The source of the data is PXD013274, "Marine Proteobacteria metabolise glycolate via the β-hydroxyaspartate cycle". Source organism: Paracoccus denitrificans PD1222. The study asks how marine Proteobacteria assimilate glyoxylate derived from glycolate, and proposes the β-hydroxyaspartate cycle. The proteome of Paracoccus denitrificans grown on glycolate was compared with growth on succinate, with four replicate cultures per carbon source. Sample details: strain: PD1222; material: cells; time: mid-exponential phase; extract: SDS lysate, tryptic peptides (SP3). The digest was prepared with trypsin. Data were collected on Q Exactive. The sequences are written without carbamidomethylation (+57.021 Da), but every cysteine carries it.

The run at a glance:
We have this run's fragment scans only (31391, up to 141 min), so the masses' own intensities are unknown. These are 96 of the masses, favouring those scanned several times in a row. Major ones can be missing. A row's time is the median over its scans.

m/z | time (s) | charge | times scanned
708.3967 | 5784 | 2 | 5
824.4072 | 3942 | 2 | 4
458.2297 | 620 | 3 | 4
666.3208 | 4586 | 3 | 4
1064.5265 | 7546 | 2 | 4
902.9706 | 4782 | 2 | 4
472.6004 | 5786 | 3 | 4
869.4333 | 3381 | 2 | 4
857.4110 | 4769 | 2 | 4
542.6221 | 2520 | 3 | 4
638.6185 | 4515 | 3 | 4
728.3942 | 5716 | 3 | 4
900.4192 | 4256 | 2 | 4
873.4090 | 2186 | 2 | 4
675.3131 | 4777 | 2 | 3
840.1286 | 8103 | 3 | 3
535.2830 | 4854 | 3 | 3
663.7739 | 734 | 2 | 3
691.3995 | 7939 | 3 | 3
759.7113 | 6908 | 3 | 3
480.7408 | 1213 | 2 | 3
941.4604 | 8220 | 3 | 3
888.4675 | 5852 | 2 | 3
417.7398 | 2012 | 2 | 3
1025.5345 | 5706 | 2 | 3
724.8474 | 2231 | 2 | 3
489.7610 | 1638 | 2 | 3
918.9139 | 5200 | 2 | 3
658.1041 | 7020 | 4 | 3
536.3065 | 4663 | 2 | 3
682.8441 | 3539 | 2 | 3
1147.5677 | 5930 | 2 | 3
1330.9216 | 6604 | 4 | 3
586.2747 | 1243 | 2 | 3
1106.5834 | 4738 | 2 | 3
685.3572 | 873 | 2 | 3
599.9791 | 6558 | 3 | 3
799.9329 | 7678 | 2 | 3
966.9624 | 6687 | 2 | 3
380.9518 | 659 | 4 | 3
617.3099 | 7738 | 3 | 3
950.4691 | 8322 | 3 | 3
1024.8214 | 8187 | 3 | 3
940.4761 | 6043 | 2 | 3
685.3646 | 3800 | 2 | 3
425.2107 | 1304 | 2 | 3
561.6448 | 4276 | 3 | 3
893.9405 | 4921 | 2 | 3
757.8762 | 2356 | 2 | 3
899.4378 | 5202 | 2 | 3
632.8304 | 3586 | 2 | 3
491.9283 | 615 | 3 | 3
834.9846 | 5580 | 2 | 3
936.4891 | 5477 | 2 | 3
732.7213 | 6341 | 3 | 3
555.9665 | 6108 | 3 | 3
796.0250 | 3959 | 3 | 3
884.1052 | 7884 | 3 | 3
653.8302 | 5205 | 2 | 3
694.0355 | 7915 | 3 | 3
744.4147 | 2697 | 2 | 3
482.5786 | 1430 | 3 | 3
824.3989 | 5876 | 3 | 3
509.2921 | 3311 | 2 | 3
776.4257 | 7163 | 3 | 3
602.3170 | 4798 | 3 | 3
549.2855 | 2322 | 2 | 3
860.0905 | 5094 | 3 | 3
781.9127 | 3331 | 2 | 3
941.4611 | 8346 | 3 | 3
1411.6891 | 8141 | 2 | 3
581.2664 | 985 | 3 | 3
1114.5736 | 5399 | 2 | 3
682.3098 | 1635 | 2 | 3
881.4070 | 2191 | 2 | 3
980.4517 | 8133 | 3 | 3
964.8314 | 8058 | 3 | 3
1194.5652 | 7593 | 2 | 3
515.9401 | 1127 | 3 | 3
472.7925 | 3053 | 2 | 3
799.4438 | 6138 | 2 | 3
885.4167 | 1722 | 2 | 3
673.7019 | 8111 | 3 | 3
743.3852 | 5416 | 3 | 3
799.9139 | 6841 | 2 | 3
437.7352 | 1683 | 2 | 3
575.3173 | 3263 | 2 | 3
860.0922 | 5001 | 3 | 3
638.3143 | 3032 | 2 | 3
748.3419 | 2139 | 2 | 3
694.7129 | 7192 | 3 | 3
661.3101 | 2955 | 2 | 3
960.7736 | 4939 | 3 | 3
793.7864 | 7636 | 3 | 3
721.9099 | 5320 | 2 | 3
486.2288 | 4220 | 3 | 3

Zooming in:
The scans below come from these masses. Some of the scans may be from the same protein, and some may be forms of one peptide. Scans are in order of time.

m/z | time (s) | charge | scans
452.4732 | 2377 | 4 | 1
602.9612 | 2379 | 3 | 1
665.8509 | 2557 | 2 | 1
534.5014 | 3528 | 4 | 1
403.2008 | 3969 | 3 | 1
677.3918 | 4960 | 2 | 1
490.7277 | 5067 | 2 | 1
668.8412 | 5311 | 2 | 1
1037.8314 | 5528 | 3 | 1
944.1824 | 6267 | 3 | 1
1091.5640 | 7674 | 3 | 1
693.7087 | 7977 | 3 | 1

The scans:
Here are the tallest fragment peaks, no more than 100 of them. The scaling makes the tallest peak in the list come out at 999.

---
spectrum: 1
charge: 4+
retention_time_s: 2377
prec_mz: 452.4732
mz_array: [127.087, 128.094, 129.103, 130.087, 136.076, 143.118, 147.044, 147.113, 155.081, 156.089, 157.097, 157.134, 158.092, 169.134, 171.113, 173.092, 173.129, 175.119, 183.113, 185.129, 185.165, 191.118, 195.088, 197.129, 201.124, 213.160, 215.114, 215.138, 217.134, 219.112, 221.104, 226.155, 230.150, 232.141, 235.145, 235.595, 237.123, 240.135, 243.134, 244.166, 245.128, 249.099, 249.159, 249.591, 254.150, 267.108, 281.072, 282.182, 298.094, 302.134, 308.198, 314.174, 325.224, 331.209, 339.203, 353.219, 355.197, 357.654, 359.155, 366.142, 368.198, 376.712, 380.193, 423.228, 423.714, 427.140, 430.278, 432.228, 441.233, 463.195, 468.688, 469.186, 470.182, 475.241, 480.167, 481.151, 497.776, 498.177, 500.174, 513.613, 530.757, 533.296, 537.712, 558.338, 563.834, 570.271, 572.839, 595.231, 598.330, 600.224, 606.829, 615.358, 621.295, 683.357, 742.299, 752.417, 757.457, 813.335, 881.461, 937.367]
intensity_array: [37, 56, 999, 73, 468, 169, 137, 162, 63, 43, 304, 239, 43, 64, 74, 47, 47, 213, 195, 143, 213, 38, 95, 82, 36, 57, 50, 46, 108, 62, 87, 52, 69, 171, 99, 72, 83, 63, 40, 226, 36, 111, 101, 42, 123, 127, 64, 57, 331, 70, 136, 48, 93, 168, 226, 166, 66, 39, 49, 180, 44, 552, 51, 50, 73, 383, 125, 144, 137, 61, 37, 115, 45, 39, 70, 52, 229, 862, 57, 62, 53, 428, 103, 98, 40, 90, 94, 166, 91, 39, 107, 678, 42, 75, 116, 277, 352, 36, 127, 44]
Possible sequences:
1) CHEAPFALEHGQVVGR [confident]
Source protein: 2-deoxycytidine 5-triphosphate deaminase (Pden_1865, A1B368)
Ions assigned: 175.119 (y(1)), 232.141 (y(2)), 331.209 (y(3)), 430.278 (y(4)), 558.338 (y(5)), 615.358 (y(6)), 752.417 (y(7)), 376.712 (y(7)^2+), 881.461 (y(8)), 441.233 (y(8)^2+), 497.776 (y(9)^2+), 533.296 (y(10)^2+), 606.829 (y(11)^2+), 298.094 (b(2)), 427.140 (b(3)), 498.177 (b(4)), 249.591 (b(4)^2+), 595.231 (b(5)), 742.299 (b(6)), 813.335 (b(7)), 158.092 (y(1)-NH3), 215.114 (y(2)-NH3), 598.330 (y(6)-NH3), 368.198 (y(7)-NH3^2+), 432.228 (y(8)-H2O^2+), 480.167 (b(4)-H2O), 470.182 (a(4)), 129.103 (internal VG-CO), 157.097 (internal VG), 157.134 (internal AL-CO), 185.129 (internal AL), 191.118 (internal FA-CO), 195.088 (internal HG), 215.138 (internal LE-CO), 217.134 (internal PF-CO), 219.112 (internal FA), 243.134 (internal LE), 245.128 (internal PF), 249.099 (internal HE-H2O), 267.108 (internal HE), 314.174 (internal ALE), 380.193 (internal LEH)

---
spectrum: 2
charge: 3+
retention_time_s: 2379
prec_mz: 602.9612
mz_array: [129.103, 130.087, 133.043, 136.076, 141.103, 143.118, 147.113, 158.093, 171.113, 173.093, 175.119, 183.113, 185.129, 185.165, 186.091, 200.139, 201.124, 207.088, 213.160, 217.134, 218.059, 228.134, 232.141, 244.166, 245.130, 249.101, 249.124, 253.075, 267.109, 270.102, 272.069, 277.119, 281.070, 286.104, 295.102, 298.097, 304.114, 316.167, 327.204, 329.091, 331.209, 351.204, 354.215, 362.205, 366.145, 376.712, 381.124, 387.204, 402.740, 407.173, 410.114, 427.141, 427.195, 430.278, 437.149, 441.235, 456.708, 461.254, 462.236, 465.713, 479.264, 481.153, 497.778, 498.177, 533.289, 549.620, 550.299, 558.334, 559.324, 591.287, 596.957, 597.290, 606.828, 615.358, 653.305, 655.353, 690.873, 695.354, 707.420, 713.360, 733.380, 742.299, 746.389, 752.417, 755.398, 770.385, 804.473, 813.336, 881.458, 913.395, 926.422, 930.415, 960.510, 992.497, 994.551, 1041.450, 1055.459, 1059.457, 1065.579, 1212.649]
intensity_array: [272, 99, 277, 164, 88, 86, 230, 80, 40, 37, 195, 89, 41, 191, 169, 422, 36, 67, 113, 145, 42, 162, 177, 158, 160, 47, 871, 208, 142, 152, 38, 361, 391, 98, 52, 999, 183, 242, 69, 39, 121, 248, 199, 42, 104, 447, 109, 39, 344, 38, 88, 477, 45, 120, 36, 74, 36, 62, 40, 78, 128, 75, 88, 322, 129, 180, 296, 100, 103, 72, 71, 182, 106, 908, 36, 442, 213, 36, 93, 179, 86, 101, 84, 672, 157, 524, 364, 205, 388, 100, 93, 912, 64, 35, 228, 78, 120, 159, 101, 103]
Same neutral mass as scan 1, in a different charge state and at about the same time. Recurring here: that scan's y(6), y(7), y(7)^2+, y(8), y(8)^2+, y(9)^2+, y(10)^2+ and y(11)^2+.
Possible sequences:
1) CHEAPFALEHGQVVGR [confident]
Source protein: 2-deoxycytidine 5-triphosphate deaminase (Pden_1865, A1B368)
Ions assigned: 175.119 (y(1)), 232.141 (y(2)), 331.209 (y(3)), 430.278 (y(4)), 558.334 (y(5)), 615.358 (y(6)), 752.417 (y(7)), 376.712 (y(7)^2+), 881.458 (y(8)), 441.235 (y(8)^2+), 994.551 (y(9)), 497.778 (y(9)^2+), 1065.579 (y(10)), 533.289 (y(10)^2+), 1212.649 (y(11)), 606.828 (y(11)^2+), 655.353 (y(12)^2+), 690.873 (y(13)^2+), 755.398 (y(14)^2+), 549.620 (y(15)^3+), 298.097 (b(2)), 427.141 (b(3)), 498.177 (b(4)), 742.299 (b(6)), 813.336 (b(7)), 407.173 (b(7)^2+), 926.422 (b(8)), 1055.459 (b(9)), 158.093 (y(1)-NH3), 746.389 (y(14)-H2O^2+), 133.043 (a(1)), 270.102 (a(2)), 596.957 (parent-H2O^3+), 597.290 (parent-NH3^3+), 185.129 (internal AL), 200.139 (internal QV-CO), 217.134 (internal PF-CO), 228.134 (internal QV), 245.130 (internal PF), 267.109 (internal HE), 316.167 (internal APF), 327.204 (internal QVV), 387.204 (internal APFA), 695.354 (internal PFALEH)
Probably mixed in: FECGYAQGFK/2 at m/z 603.77, with 147.113 (y(1)), 277.119 (b(2)), 351.204 (y(3)), 437.149 (b(3)), 479.264 (y(4)), 550.299 (y(5)), 713.360 (y(6)), 770.385 (y(7)), 930.415 (y(8)), 1059.457 (y(9))

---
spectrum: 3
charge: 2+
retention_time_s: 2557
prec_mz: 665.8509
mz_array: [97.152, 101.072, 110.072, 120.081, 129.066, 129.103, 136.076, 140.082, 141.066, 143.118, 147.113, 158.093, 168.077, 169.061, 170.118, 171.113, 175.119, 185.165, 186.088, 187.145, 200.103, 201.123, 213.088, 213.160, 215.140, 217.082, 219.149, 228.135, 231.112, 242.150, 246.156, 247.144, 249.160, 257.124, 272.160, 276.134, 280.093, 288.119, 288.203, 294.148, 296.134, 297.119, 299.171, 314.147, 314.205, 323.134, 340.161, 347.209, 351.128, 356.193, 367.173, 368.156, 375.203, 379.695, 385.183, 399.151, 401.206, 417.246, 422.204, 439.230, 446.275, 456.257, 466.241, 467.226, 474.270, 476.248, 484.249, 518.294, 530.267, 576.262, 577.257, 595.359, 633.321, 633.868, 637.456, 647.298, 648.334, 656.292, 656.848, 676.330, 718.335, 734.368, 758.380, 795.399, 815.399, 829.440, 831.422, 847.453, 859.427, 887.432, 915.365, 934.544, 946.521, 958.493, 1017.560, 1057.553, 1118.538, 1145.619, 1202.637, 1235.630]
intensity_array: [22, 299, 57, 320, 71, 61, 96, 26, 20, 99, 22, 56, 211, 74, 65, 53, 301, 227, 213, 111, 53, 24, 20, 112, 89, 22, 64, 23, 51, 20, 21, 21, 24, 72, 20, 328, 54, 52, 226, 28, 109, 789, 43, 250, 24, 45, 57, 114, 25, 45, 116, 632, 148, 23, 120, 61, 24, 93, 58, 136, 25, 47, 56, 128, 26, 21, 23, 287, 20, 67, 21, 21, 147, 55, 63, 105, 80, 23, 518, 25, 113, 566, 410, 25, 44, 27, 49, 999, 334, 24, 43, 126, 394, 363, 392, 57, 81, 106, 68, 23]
Possible sequences:
1) QGQAVLTDTELR [confident]
Source protein: 2-deoxycytidine 5-triphosphate deaminase (Pden_1865, A1B368)
Ions assigned: 175.119 (y(1)), 288.203 (y(2)), 417.246 (y(3)), 518.294 (y(4)), 633.321 (y(5)), 734.368 (y(6)), 847.453 (y(7)), 946.521 (y(8)), 1017.560 (y(9)), 1145.619 (y(10)), 1202.637 (y(11)), 186.088 (b(2)), 314.147 (b(3)), 385.183 (b(4)), 484.249 (b(5)), 829.440 (y(7)-H2O), 168.077 (b(2)-H2O), 169.061 (b(2)-NH3), 296.134 (b(3)-H2O), 297.119 (b(3)-NH3), 367.173 (b(4)-H2O), 368.156 (b(4)-NH3), 466.241 (b(5)-H2O), 467.226 (b(5)-NH3), 795.399 (b(8)-H2O), 101.072 (a(1)), 158.093 (a(2)), 456.257 (a(5)), 656.848 (parent-H2O^2+), 143.118 (internal AV-CO), 171.113 (internal AV), 185.165 (internal VL-CO), 187.145 (internal LT-CO), 200.103 (internal QA), 213.160 (internal VL), 215.140 (internal LT), 217.082 (internal TD), 257.124 (internal GQA), 299.171 (internal QAV), 314.205 (internal VLT), 356.193 (internal GQAV)
Probably mixed in: GAFVVTPSAQEAR/2 at m/z 666.85, with 129.066 (b(2)), 246.156 (y(2)), 276.134 (b(3)), 375.203 (b(4)), 474.270 (b(5)), 758.380 (y(7)), 859.427 (y(8)), 958.493 (y(9))

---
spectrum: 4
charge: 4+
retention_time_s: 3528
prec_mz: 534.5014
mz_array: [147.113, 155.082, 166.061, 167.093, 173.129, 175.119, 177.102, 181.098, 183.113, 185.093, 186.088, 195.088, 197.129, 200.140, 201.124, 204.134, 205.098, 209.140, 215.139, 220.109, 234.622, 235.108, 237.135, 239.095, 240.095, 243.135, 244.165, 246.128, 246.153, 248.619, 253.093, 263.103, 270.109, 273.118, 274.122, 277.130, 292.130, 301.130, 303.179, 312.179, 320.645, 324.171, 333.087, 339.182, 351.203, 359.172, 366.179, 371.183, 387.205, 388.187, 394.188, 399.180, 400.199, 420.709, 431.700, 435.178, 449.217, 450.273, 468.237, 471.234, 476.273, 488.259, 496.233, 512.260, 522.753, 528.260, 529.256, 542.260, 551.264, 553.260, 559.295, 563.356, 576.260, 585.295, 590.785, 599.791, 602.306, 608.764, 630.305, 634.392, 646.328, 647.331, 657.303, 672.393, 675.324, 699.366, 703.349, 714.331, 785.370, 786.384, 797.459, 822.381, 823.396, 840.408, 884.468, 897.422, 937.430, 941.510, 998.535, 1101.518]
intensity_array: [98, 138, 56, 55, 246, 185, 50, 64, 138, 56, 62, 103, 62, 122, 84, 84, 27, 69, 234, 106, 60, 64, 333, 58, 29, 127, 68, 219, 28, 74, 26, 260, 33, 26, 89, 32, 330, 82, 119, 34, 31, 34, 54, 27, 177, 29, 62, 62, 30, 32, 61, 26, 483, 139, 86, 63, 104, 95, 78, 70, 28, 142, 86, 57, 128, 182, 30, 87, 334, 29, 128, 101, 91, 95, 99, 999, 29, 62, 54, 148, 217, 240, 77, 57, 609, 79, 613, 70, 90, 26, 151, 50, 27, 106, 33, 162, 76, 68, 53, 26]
Possible sequences:
1) VHYAGFFDPGFGHGSAGQGAR [confident]
Source protein: 2-deoxycytidine 5-triphosphate deaminase (Pden_1865, A1B368)
Ions assigned: 175.119 (y(1)), 246.153 (y(2)), 303.179 (y(3)), 488.259 (y(5)), 559.295 (y(6)), 646.328 (y(7)), 703.349 (y(8)), 840.408 (y(9)), 420.709 (y(9)^2+), 897.422 (y(10)), 449.217 (y(10)^2+), 522.753 (y(11)^2+), 1101.518 (y(12)), 551.264 (y(12)^2+), 599.791 (y(13)^2+), 657.303 (y(14)^2+), 237.135 (b(2)), 400.199 (b(3)), 471.234 (b(4)), 528.260 (b(5)), 675.324 (b(6)), 937.430 (b(8)), 590.785 (y(13)-H2O^2+), 209.140 (a(2)), 647.331 (a(6)), 155.082 (internal PG), 167.093 (internal GH-CO), 177.102 (internal GF-CO), 195.088 (internal GH), 205.098 (internal GF), 235.108 (internal YA), 263.103 (internal FD), 270.109 (internal DPG), 292.130 (internal YAG), 301.130 (internal HY), 359.172 (internal PGFG), 399.180 (internal GFGH), 496.233 (internal PGFGH)
Probably mixed in: AGGSYAIVFGK/2 at m/z 535.29, with 147.113 (y(1)), 186.088 (b(3)), 204.134 (y(2)), 273.118 (b(4)), 351.203 (y(3)), 450.273 (y(4)), 563.356 (y(5)), 634.392 (y(6)), 797.459 (y(7)), 941.510 (y(9)), 998.535 (y(10))

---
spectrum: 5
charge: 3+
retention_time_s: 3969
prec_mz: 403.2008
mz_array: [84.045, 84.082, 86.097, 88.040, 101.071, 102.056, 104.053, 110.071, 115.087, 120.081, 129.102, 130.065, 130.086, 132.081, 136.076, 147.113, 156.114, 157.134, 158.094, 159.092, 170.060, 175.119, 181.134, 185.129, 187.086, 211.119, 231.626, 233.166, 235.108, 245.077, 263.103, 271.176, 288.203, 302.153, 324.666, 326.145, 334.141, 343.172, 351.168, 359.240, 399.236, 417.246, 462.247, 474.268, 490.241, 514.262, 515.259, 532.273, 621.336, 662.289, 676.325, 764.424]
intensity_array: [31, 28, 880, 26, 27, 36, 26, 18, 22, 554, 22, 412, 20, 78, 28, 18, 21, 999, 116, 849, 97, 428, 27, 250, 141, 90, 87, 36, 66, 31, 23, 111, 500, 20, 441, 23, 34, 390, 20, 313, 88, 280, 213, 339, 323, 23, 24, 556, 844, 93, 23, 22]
Possible sequences:
1) ARDFWDELR [confident]
Source protein: 2-deoxycytidine 5-triphosphate deaminase (Pden_1865, A1B368)
Ions assigned: 175.119 (y(1)), 288.203 (y(2)), 417.246 (y(3)), 532.273 (y(4)), 343.172 (b(3)), 490.241 (b(4)), 676.325 (b(5)), 158.094 (y(1)-NH3), 271.176 (y(2)-NH3), 399.236 (y(3)-H2O), 514.262 (y(4)-H2O), 351.168 (y(5)-NH3^2+), 211.119 (b(2)-NH3), 326.145 (b(3)-NH3), 462.247 (a(4)), 235.108 (internal DF-CO), 245.077 (internal DE), 263.103 (internal DF), 84.045 (E-H2O immonium), 86.097 (L/I immonium), 88.040 (D immonium), 102.056 (E immonium), 120.081 (F immonium), 159.092 (W immonium)

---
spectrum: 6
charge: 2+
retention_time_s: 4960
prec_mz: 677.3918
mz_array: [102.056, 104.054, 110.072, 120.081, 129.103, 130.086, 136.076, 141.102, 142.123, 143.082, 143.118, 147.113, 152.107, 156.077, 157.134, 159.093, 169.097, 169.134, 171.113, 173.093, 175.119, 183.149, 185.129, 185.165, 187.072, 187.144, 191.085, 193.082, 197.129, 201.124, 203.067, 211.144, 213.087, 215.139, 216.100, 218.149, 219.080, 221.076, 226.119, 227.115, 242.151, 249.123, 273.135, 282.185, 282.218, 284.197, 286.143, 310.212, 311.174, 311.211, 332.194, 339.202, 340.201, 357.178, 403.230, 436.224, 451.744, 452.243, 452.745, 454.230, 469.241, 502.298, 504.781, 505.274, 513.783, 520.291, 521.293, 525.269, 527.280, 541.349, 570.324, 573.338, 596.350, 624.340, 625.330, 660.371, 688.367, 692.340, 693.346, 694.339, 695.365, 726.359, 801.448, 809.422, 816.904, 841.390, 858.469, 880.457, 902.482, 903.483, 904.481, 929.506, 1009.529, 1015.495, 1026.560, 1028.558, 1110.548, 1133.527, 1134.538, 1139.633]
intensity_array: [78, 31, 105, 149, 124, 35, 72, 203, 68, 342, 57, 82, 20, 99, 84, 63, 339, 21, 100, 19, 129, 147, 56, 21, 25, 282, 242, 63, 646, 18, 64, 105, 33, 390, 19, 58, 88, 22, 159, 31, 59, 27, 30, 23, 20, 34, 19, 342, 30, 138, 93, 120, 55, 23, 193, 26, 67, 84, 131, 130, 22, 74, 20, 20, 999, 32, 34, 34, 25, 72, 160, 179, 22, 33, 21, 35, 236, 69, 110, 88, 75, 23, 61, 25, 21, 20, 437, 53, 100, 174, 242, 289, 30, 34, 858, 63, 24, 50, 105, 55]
Possible sequences:
1) LTLPAGLDAVANAK [confident]
Source protein: 2-deoxycytidine 5-triphosphate deaminase (Pden_1865, A1B368)
Ions assigned: 147.113 (y(1)), 218.149 (y(2)), 332.194 (y(3)), 403.230 (y(4)), 502.298 (y(5)), 573.338 (y(6)), 688.367 (y(7)), 801.448 (y(8)), 858.469 (y(9)), 929.506 (y(10)), 1026.560 (y(11)), 513.783 (y(11)^2+), 1139.633 (y(12)), 570.324 (y(12)^2+), 215.139 (b(2)), 129.103 (y(1)-H2O), 130.086 (y(1)-NH3), 201.124 (y(2)-NH3), 1009.529 (y(11)-NH3), 504.781 (y(11)-H2O^2+), 505.274 (y(11)-NH3^2+), 197.129 (b(2)-H2O), 310.212 (b(3)-H2O), 187.144 (a(2)), 141.102 (internal PA-CO), 143.118 (internal GL-CO), 169.097 (internal PA), 171.113 (internal GL), 183.149 (internal LP-CO), 187.072 (internal DA), 211.144 (internal LP), 226.119 (internal PAG), 242.151 (internal AGL), 339.202 (internal LPAG), 357.178 (internal AGLD), 454.230 (internal PAGLD), 525.269 (internal PAGLDA)

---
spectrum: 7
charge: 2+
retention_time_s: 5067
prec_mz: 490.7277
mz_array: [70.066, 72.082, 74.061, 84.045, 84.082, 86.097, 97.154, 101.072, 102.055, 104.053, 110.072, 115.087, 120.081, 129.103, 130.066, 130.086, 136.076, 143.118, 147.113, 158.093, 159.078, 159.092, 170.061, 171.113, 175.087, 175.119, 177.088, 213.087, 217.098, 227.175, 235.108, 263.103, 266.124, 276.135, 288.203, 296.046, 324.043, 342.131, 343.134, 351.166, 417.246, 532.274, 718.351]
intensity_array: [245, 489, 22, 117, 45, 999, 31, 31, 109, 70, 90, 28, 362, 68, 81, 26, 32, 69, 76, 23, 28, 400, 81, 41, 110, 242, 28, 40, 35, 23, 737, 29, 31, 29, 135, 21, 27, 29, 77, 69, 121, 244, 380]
Compared with scan 5, this peptide measures about 227.14 Da lighter. The peaks in common include scan 5's y(1), y(2), y(3) and y(4). Moved by the same mass: scan 5's b(4) to 263.103 (b(2) here).
Possible sequences:
1) DFWDELR [confident]
Source protein: 2-deoxycytidine 5-triphosphate deaminase (Pden_1865, A1B368)
Ions assigned: 175.119 (y(1)), 288.203 (y(2)), 417.246 (y(3)), 532.274 (y(4)), 718.351 (y(5)), 263.103 (b(2)), 158.093 (y(1)-NH3), 351.166 (y(5)-NH3^2+), 235.108 (a(2)), 84.045 (E-H2O immonium), 86.097 (L/I immonium), 102.055 (E immonium), 120.081 (F immonium), 159.092 (W immonium)

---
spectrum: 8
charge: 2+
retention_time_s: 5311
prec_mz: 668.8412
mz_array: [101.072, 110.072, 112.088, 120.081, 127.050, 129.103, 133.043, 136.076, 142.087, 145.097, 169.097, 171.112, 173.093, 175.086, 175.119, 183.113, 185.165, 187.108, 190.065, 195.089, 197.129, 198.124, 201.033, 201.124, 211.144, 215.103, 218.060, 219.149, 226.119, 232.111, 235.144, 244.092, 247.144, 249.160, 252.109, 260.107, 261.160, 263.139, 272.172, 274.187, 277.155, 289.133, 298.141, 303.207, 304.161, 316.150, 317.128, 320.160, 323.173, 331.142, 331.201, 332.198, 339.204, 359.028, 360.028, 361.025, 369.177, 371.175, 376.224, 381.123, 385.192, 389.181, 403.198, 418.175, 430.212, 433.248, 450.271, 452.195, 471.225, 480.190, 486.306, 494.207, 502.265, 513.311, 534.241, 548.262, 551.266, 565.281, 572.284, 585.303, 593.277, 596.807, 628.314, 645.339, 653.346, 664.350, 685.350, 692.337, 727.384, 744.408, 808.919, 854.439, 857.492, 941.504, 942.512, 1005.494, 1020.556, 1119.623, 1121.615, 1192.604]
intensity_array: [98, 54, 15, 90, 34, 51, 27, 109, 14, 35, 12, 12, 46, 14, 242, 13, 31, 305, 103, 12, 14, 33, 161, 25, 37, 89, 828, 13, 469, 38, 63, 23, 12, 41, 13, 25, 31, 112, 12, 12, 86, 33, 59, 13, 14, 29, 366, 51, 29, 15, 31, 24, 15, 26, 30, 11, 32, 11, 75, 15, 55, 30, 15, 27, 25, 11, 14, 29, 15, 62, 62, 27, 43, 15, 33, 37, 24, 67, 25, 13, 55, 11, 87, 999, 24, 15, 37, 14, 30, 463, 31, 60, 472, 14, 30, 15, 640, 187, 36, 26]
Possible sequences:
1) GCVYLVPLMER [confident]
Source protein: 2-deoxycytidine 5-triphosphate deaminase (Pden_1865, A1B368)
Ions assigned: 175.119 (y(1)), 304.161 (y(2)), 645.339 (y(5)), 323.173 (y(5)^2+), 744.408 (y(6)), 857.492 (y(7)), 1020.556 (y(8)), 1119.623 (y(9)), 218.060 (b(2)), 317.128 (b(3)), 480.190 (b(4)), 593.277 (b(5)), 418.175 (y(3)-NH3), 628.314 (y(5)-NH3), 727.384 (y(6)-NH3), 502.265 (y(8)-NH3^2+), 190.065 (a(2)), 289.133 (a(3)), 452.195 (a(4)), 565.281 (a(5)), 197.129 (internal VP), 211.144 (internal PL), 232.111 (internal CV-CO), 235.144 (internal VY-CO), 249.160 (internal YL-CO), 260.107 (internal CV), 263.139 (internal VY), 277.155 (internal YL), 376.224 (internal VYL), 471.225 (internal PLME), 112.088 (R-NH3 immonium), 133.043 (C(cam) immonium), 136.076 (Y immonium)

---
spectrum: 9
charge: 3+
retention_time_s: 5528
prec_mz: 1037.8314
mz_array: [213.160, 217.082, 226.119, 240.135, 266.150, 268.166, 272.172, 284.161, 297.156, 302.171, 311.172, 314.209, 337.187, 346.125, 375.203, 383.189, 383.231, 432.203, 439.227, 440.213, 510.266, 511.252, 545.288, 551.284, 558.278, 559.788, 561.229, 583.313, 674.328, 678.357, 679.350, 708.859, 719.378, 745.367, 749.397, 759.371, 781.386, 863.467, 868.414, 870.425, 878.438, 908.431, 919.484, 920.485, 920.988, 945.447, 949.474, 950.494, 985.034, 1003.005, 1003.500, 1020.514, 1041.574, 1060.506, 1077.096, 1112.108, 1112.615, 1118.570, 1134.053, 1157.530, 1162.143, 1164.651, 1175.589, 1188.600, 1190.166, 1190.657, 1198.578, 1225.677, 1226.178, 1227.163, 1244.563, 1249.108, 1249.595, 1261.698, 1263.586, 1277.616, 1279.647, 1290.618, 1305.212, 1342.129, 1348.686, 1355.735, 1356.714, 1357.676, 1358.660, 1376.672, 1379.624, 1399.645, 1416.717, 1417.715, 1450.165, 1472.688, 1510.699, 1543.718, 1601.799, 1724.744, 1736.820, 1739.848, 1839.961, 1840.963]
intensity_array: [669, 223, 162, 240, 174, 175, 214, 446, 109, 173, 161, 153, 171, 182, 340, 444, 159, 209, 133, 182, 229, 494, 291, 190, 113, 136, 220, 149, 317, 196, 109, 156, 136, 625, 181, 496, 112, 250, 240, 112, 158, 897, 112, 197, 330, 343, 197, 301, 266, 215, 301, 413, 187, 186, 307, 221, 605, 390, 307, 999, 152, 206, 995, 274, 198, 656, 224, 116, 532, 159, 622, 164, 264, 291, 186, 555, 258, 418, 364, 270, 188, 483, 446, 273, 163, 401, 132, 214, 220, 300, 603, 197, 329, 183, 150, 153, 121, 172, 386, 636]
Possible sequences:
1) LVTDEGTEFDRLPQGYDGPIYAEICPR [confident]
Source protein: 2-deoxycytidine 5-triphosphate deaminase (Pden_1865, A1B368)
Ions assigned: 272.172 (y(2)), 432.203 (y(3)), 545.288 (y(4)), 674.328 (y(5)), 745.367 (y(6)), 908.431 (y(7)), 1118.570 (y(9)), 559.788 (y(9)^2+), 1175.589 (y(10)), 1290.618 (y(11)), 1510.699 (y(13)), 868.414 (y(15)^2+), 1003.005 (y(17)^2+), 1134.053 (y(19)^2+), 1198.578 (y(20)^2+), 1249.108 (y(21)^2+), 1277.616 (y(22)^2+), 1342.129 (y(23)^2+), 1399.645 (y(24)^2+), 1450.165 (y(25)^2+), 213.160 (b(2)), 314.209 (b(3)), 558.278 (b(5)), 1263.586 (b(11)), 1376.672 (b(12)), 1003.500 (y(8)-H2O), 1358.660 (b(12)-H2O), 1348.686 (a(12)), 268.166 (internal GPI), 346.125 (internal TDE), 561.229 (internal PQGYD)
Probably mixed in: LSTVTSAAGVAALKPAAAIHDTLSPVYETVR/3 at m/z 1037.24, with 302.171 (b(3)), 863.467 (y(7)), 950.494 (y(8)), 1279.647 (y(11)), 1416.717 (y(12)), 1839.961 (y(17))

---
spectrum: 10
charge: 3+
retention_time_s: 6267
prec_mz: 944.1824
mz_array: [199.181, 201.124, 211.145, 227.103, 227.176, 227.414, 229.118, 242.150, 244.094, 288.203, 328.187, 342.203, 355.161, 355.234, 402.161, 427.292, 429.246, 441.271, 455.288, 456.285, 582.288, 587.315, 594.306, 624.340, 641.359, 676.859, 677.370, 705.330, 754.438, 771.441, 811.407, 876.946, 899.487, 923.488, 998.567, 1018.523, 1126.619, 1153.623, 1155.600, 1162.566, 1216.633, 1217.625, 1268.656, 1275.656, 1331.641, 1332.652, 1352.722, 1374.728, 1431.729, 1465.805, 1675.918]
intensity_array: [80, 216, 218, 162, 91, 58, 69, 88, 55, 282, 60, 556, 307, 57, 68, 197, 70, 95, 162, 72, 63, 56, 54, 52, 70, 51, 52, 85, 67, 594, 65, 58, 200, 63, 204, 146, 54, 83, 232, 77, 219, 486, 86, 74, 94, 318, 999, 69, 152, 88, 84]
Possible sequences:
1) QLIASGAISADQPILPEQVQPASLDLR [probable]
Source protein: 2-deoxycytidine 5-triphosphate deaminase (Pden_1865, A1B368)
Ions assigned: 288.203 (y(2)), 771.441 (y(7)), 899.487 (y(8)), 998.567 (y(9)), 1126.619 (y(10)), 1352.722 (y(12)), 676.859 (y(12)^2+), 1465.805 (y(13)), 1675.918 (y(15)), 242.150 (b(2)), 355.234 (b(3)), 641.359 (b(7)), 754.438 (b(8)), 1155.600 (b(12)), 624.340 (b(7)-NH3), 342.203 (internal LDL), 355.161 (internal PEQ), 402.161 (internal SADQ), 582.288 (internal PEQVQ)

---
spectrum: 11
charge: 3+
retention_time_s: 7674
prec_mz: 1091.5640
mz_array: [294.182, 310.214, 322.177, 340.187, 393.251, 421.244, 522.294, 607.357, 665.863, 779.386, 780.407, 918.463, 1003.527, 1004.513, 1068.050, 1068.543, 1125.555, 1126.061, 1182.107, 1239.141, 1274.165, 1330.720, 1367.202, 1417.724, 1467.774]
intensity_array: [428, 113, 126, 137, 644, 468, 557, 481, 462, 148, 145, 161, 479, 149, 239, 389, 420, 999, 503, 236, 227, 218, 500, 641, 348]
Possible sequences:
1) EPLVTGEALIDEGLGFSVDLRPQGGDLVGYR [probable]
Source protein: 2-deoxycytidine 5-triphosphate deaminase (Pden_1865, A1B368)
Ions assigned: 607.357 (y(5)), 1330.720 (y(12)), 665.863 (y(12)^2+), 918.463 (y(17)^2+), 1003.527 (y(19)^2+), 1068.050 (y(20)^2+), 1125.555 (y(21)^2+), 1182.107 (y(22)^2+), 1274.165 (y(24)^2+), 1367.202 (y(26)^2+), 1417.724 (y(27)^2+), 340.187 (b(3)), 322.177 (b(3)-H2O), 421.244 (b(4)-H2O), 522.294 (b(5)-H2O), 779.386 (b(8)-H2O), 1239.141 (b(24)-NH3^2+), 310.214 (internal PLV), 1068.543 (y(20)^2+ 13C), 1126.061 (y(21)^2+ 13C)

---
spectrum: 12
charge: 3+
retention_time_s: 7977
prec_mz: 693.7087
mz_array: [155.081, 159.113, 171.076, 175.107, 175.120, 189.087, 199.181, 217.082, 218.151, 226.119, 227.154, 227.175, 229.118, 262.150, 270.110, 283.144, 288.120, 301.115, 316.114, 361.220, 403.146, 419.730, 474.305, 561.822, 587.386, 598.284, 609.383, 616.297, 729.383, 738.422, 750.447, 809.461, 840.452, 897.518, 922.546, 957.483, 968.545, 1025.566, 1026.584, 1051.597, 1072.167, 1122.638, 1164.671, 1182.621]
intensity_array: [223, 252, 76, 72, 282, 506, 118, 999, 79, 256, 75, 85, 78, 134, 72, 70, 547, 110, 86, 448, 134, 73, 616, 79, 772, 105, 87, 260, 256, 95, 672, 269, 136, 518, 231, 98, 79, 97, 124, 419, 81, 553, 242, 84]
Possible sequences:
1) TTDGQLILDPGAFYILVSR [confident]
Source protein: 2-deoxycytidine 5-triphosphate deaminase (Pden_1865, A1B368)
Ions assigned: 175.120 (y(1)), 262.150 (y(2)), 361.220 (y(3)), 474.305 (y(4)), 587.386 (y(5)), 750.447 (y(6)), 897.518 (y(7)), 968.545 (y(8)), 1025.566 (y(9)), 1122.638 (y(10)), 561.822 (y(10)^2+), 616.297 (b(6)), 729.383 (b(7)), 957.483 (b(9)), 1182.621 (b(12)), 598.284 (b(6)-H2O), 175.107 (a(2)), 155.081 (internal PG), 199.181 (internal LI-CO), 226.119 (internal PGA), 227.175 (internal LI), 229.118 (internal LD), 270.110 (internal DPG), 301.115 (internal DGQ)
Probably mixed in: SEALSDEALLELAEHIALR/3 at m/z 694.04, with 217.082 (b(2)), 288.120 (b(3)), 609.383 (y(5)), 738.422 (y(6)), 809.461 (y(7)), 922.546 (y(8)), 1051.597 (y(9)), 1164.671 (y(10))

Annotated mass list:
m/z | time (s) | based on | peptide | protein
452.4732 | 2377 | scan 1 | CHEAPFALEHGQVVGR | 2-deoxycytidine 5-triphosphate deaminase (A1B368)
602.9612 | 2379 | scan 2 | CHEAPFALEHGQVVGR | 2-deoxycytidine 5-triphosphate deaminase (A1B368)
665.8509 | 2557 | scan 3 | QGQAVLTDTELR | 2-deoxycytidine 5-triphosphate deaminase (A1B368)
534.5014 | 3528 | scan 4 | VHYAGFFDPGFGHGSAGQGAR | 2-deoxycytidine 5-triphosphate deaminase (A1B368)
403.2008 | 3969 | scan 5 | ARDFWDELR | 2-deoxycytidine 5-triphosphate deaminase (A1B368)
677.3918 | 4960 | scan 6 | LTLPAGLDAVANAK | 2-deoxycytidine 5-triphosphate deaminase (A1B368)
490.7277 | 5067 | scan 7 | DFWDELR | 2-deoxycytidine 5-triphosphate deaminase (A1B368)
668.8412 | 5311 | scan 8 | GCVYLVPLMER | 2-deoxycytidine 5-triphosphate deaminase (A1B368)
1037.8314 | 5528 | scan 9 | LVTDEGTEFDRLPQGYDGPIYAEICPR | 2-deoxycytidine 5-triphosphate deaminase (A1B368)
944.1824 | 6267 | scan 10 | QLIASGAISADQPILPEQVQPASLDLR | 2-deoxycytidine 5-triphosphate deaminase (A1B368)
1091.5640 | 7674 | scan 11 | EPLVTGEALIDEGLGFSVDLRPQGGDLVGYR | 2-deoxycytidine 5-triphosphate deaminase (A1B368)
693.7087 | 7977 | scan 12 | TTDGQLILDPGAFYILVSR | 2-deoxycytidine 5-triphosphate deaminase (A1B368)

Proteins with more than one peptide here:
- Scans 1, 2, 3, 4, 5, 6, 7, 8, 9, 10, 11 and 12: 11 peptides of 2-deoxycytidine 5-triphosphate deaminase (Pden_1865, A1B368). These scans cover residues 18-44, 87-111, 123-149, 168-179, 185-215, 233-260, 285-305 and 312-327 of its 361 residues.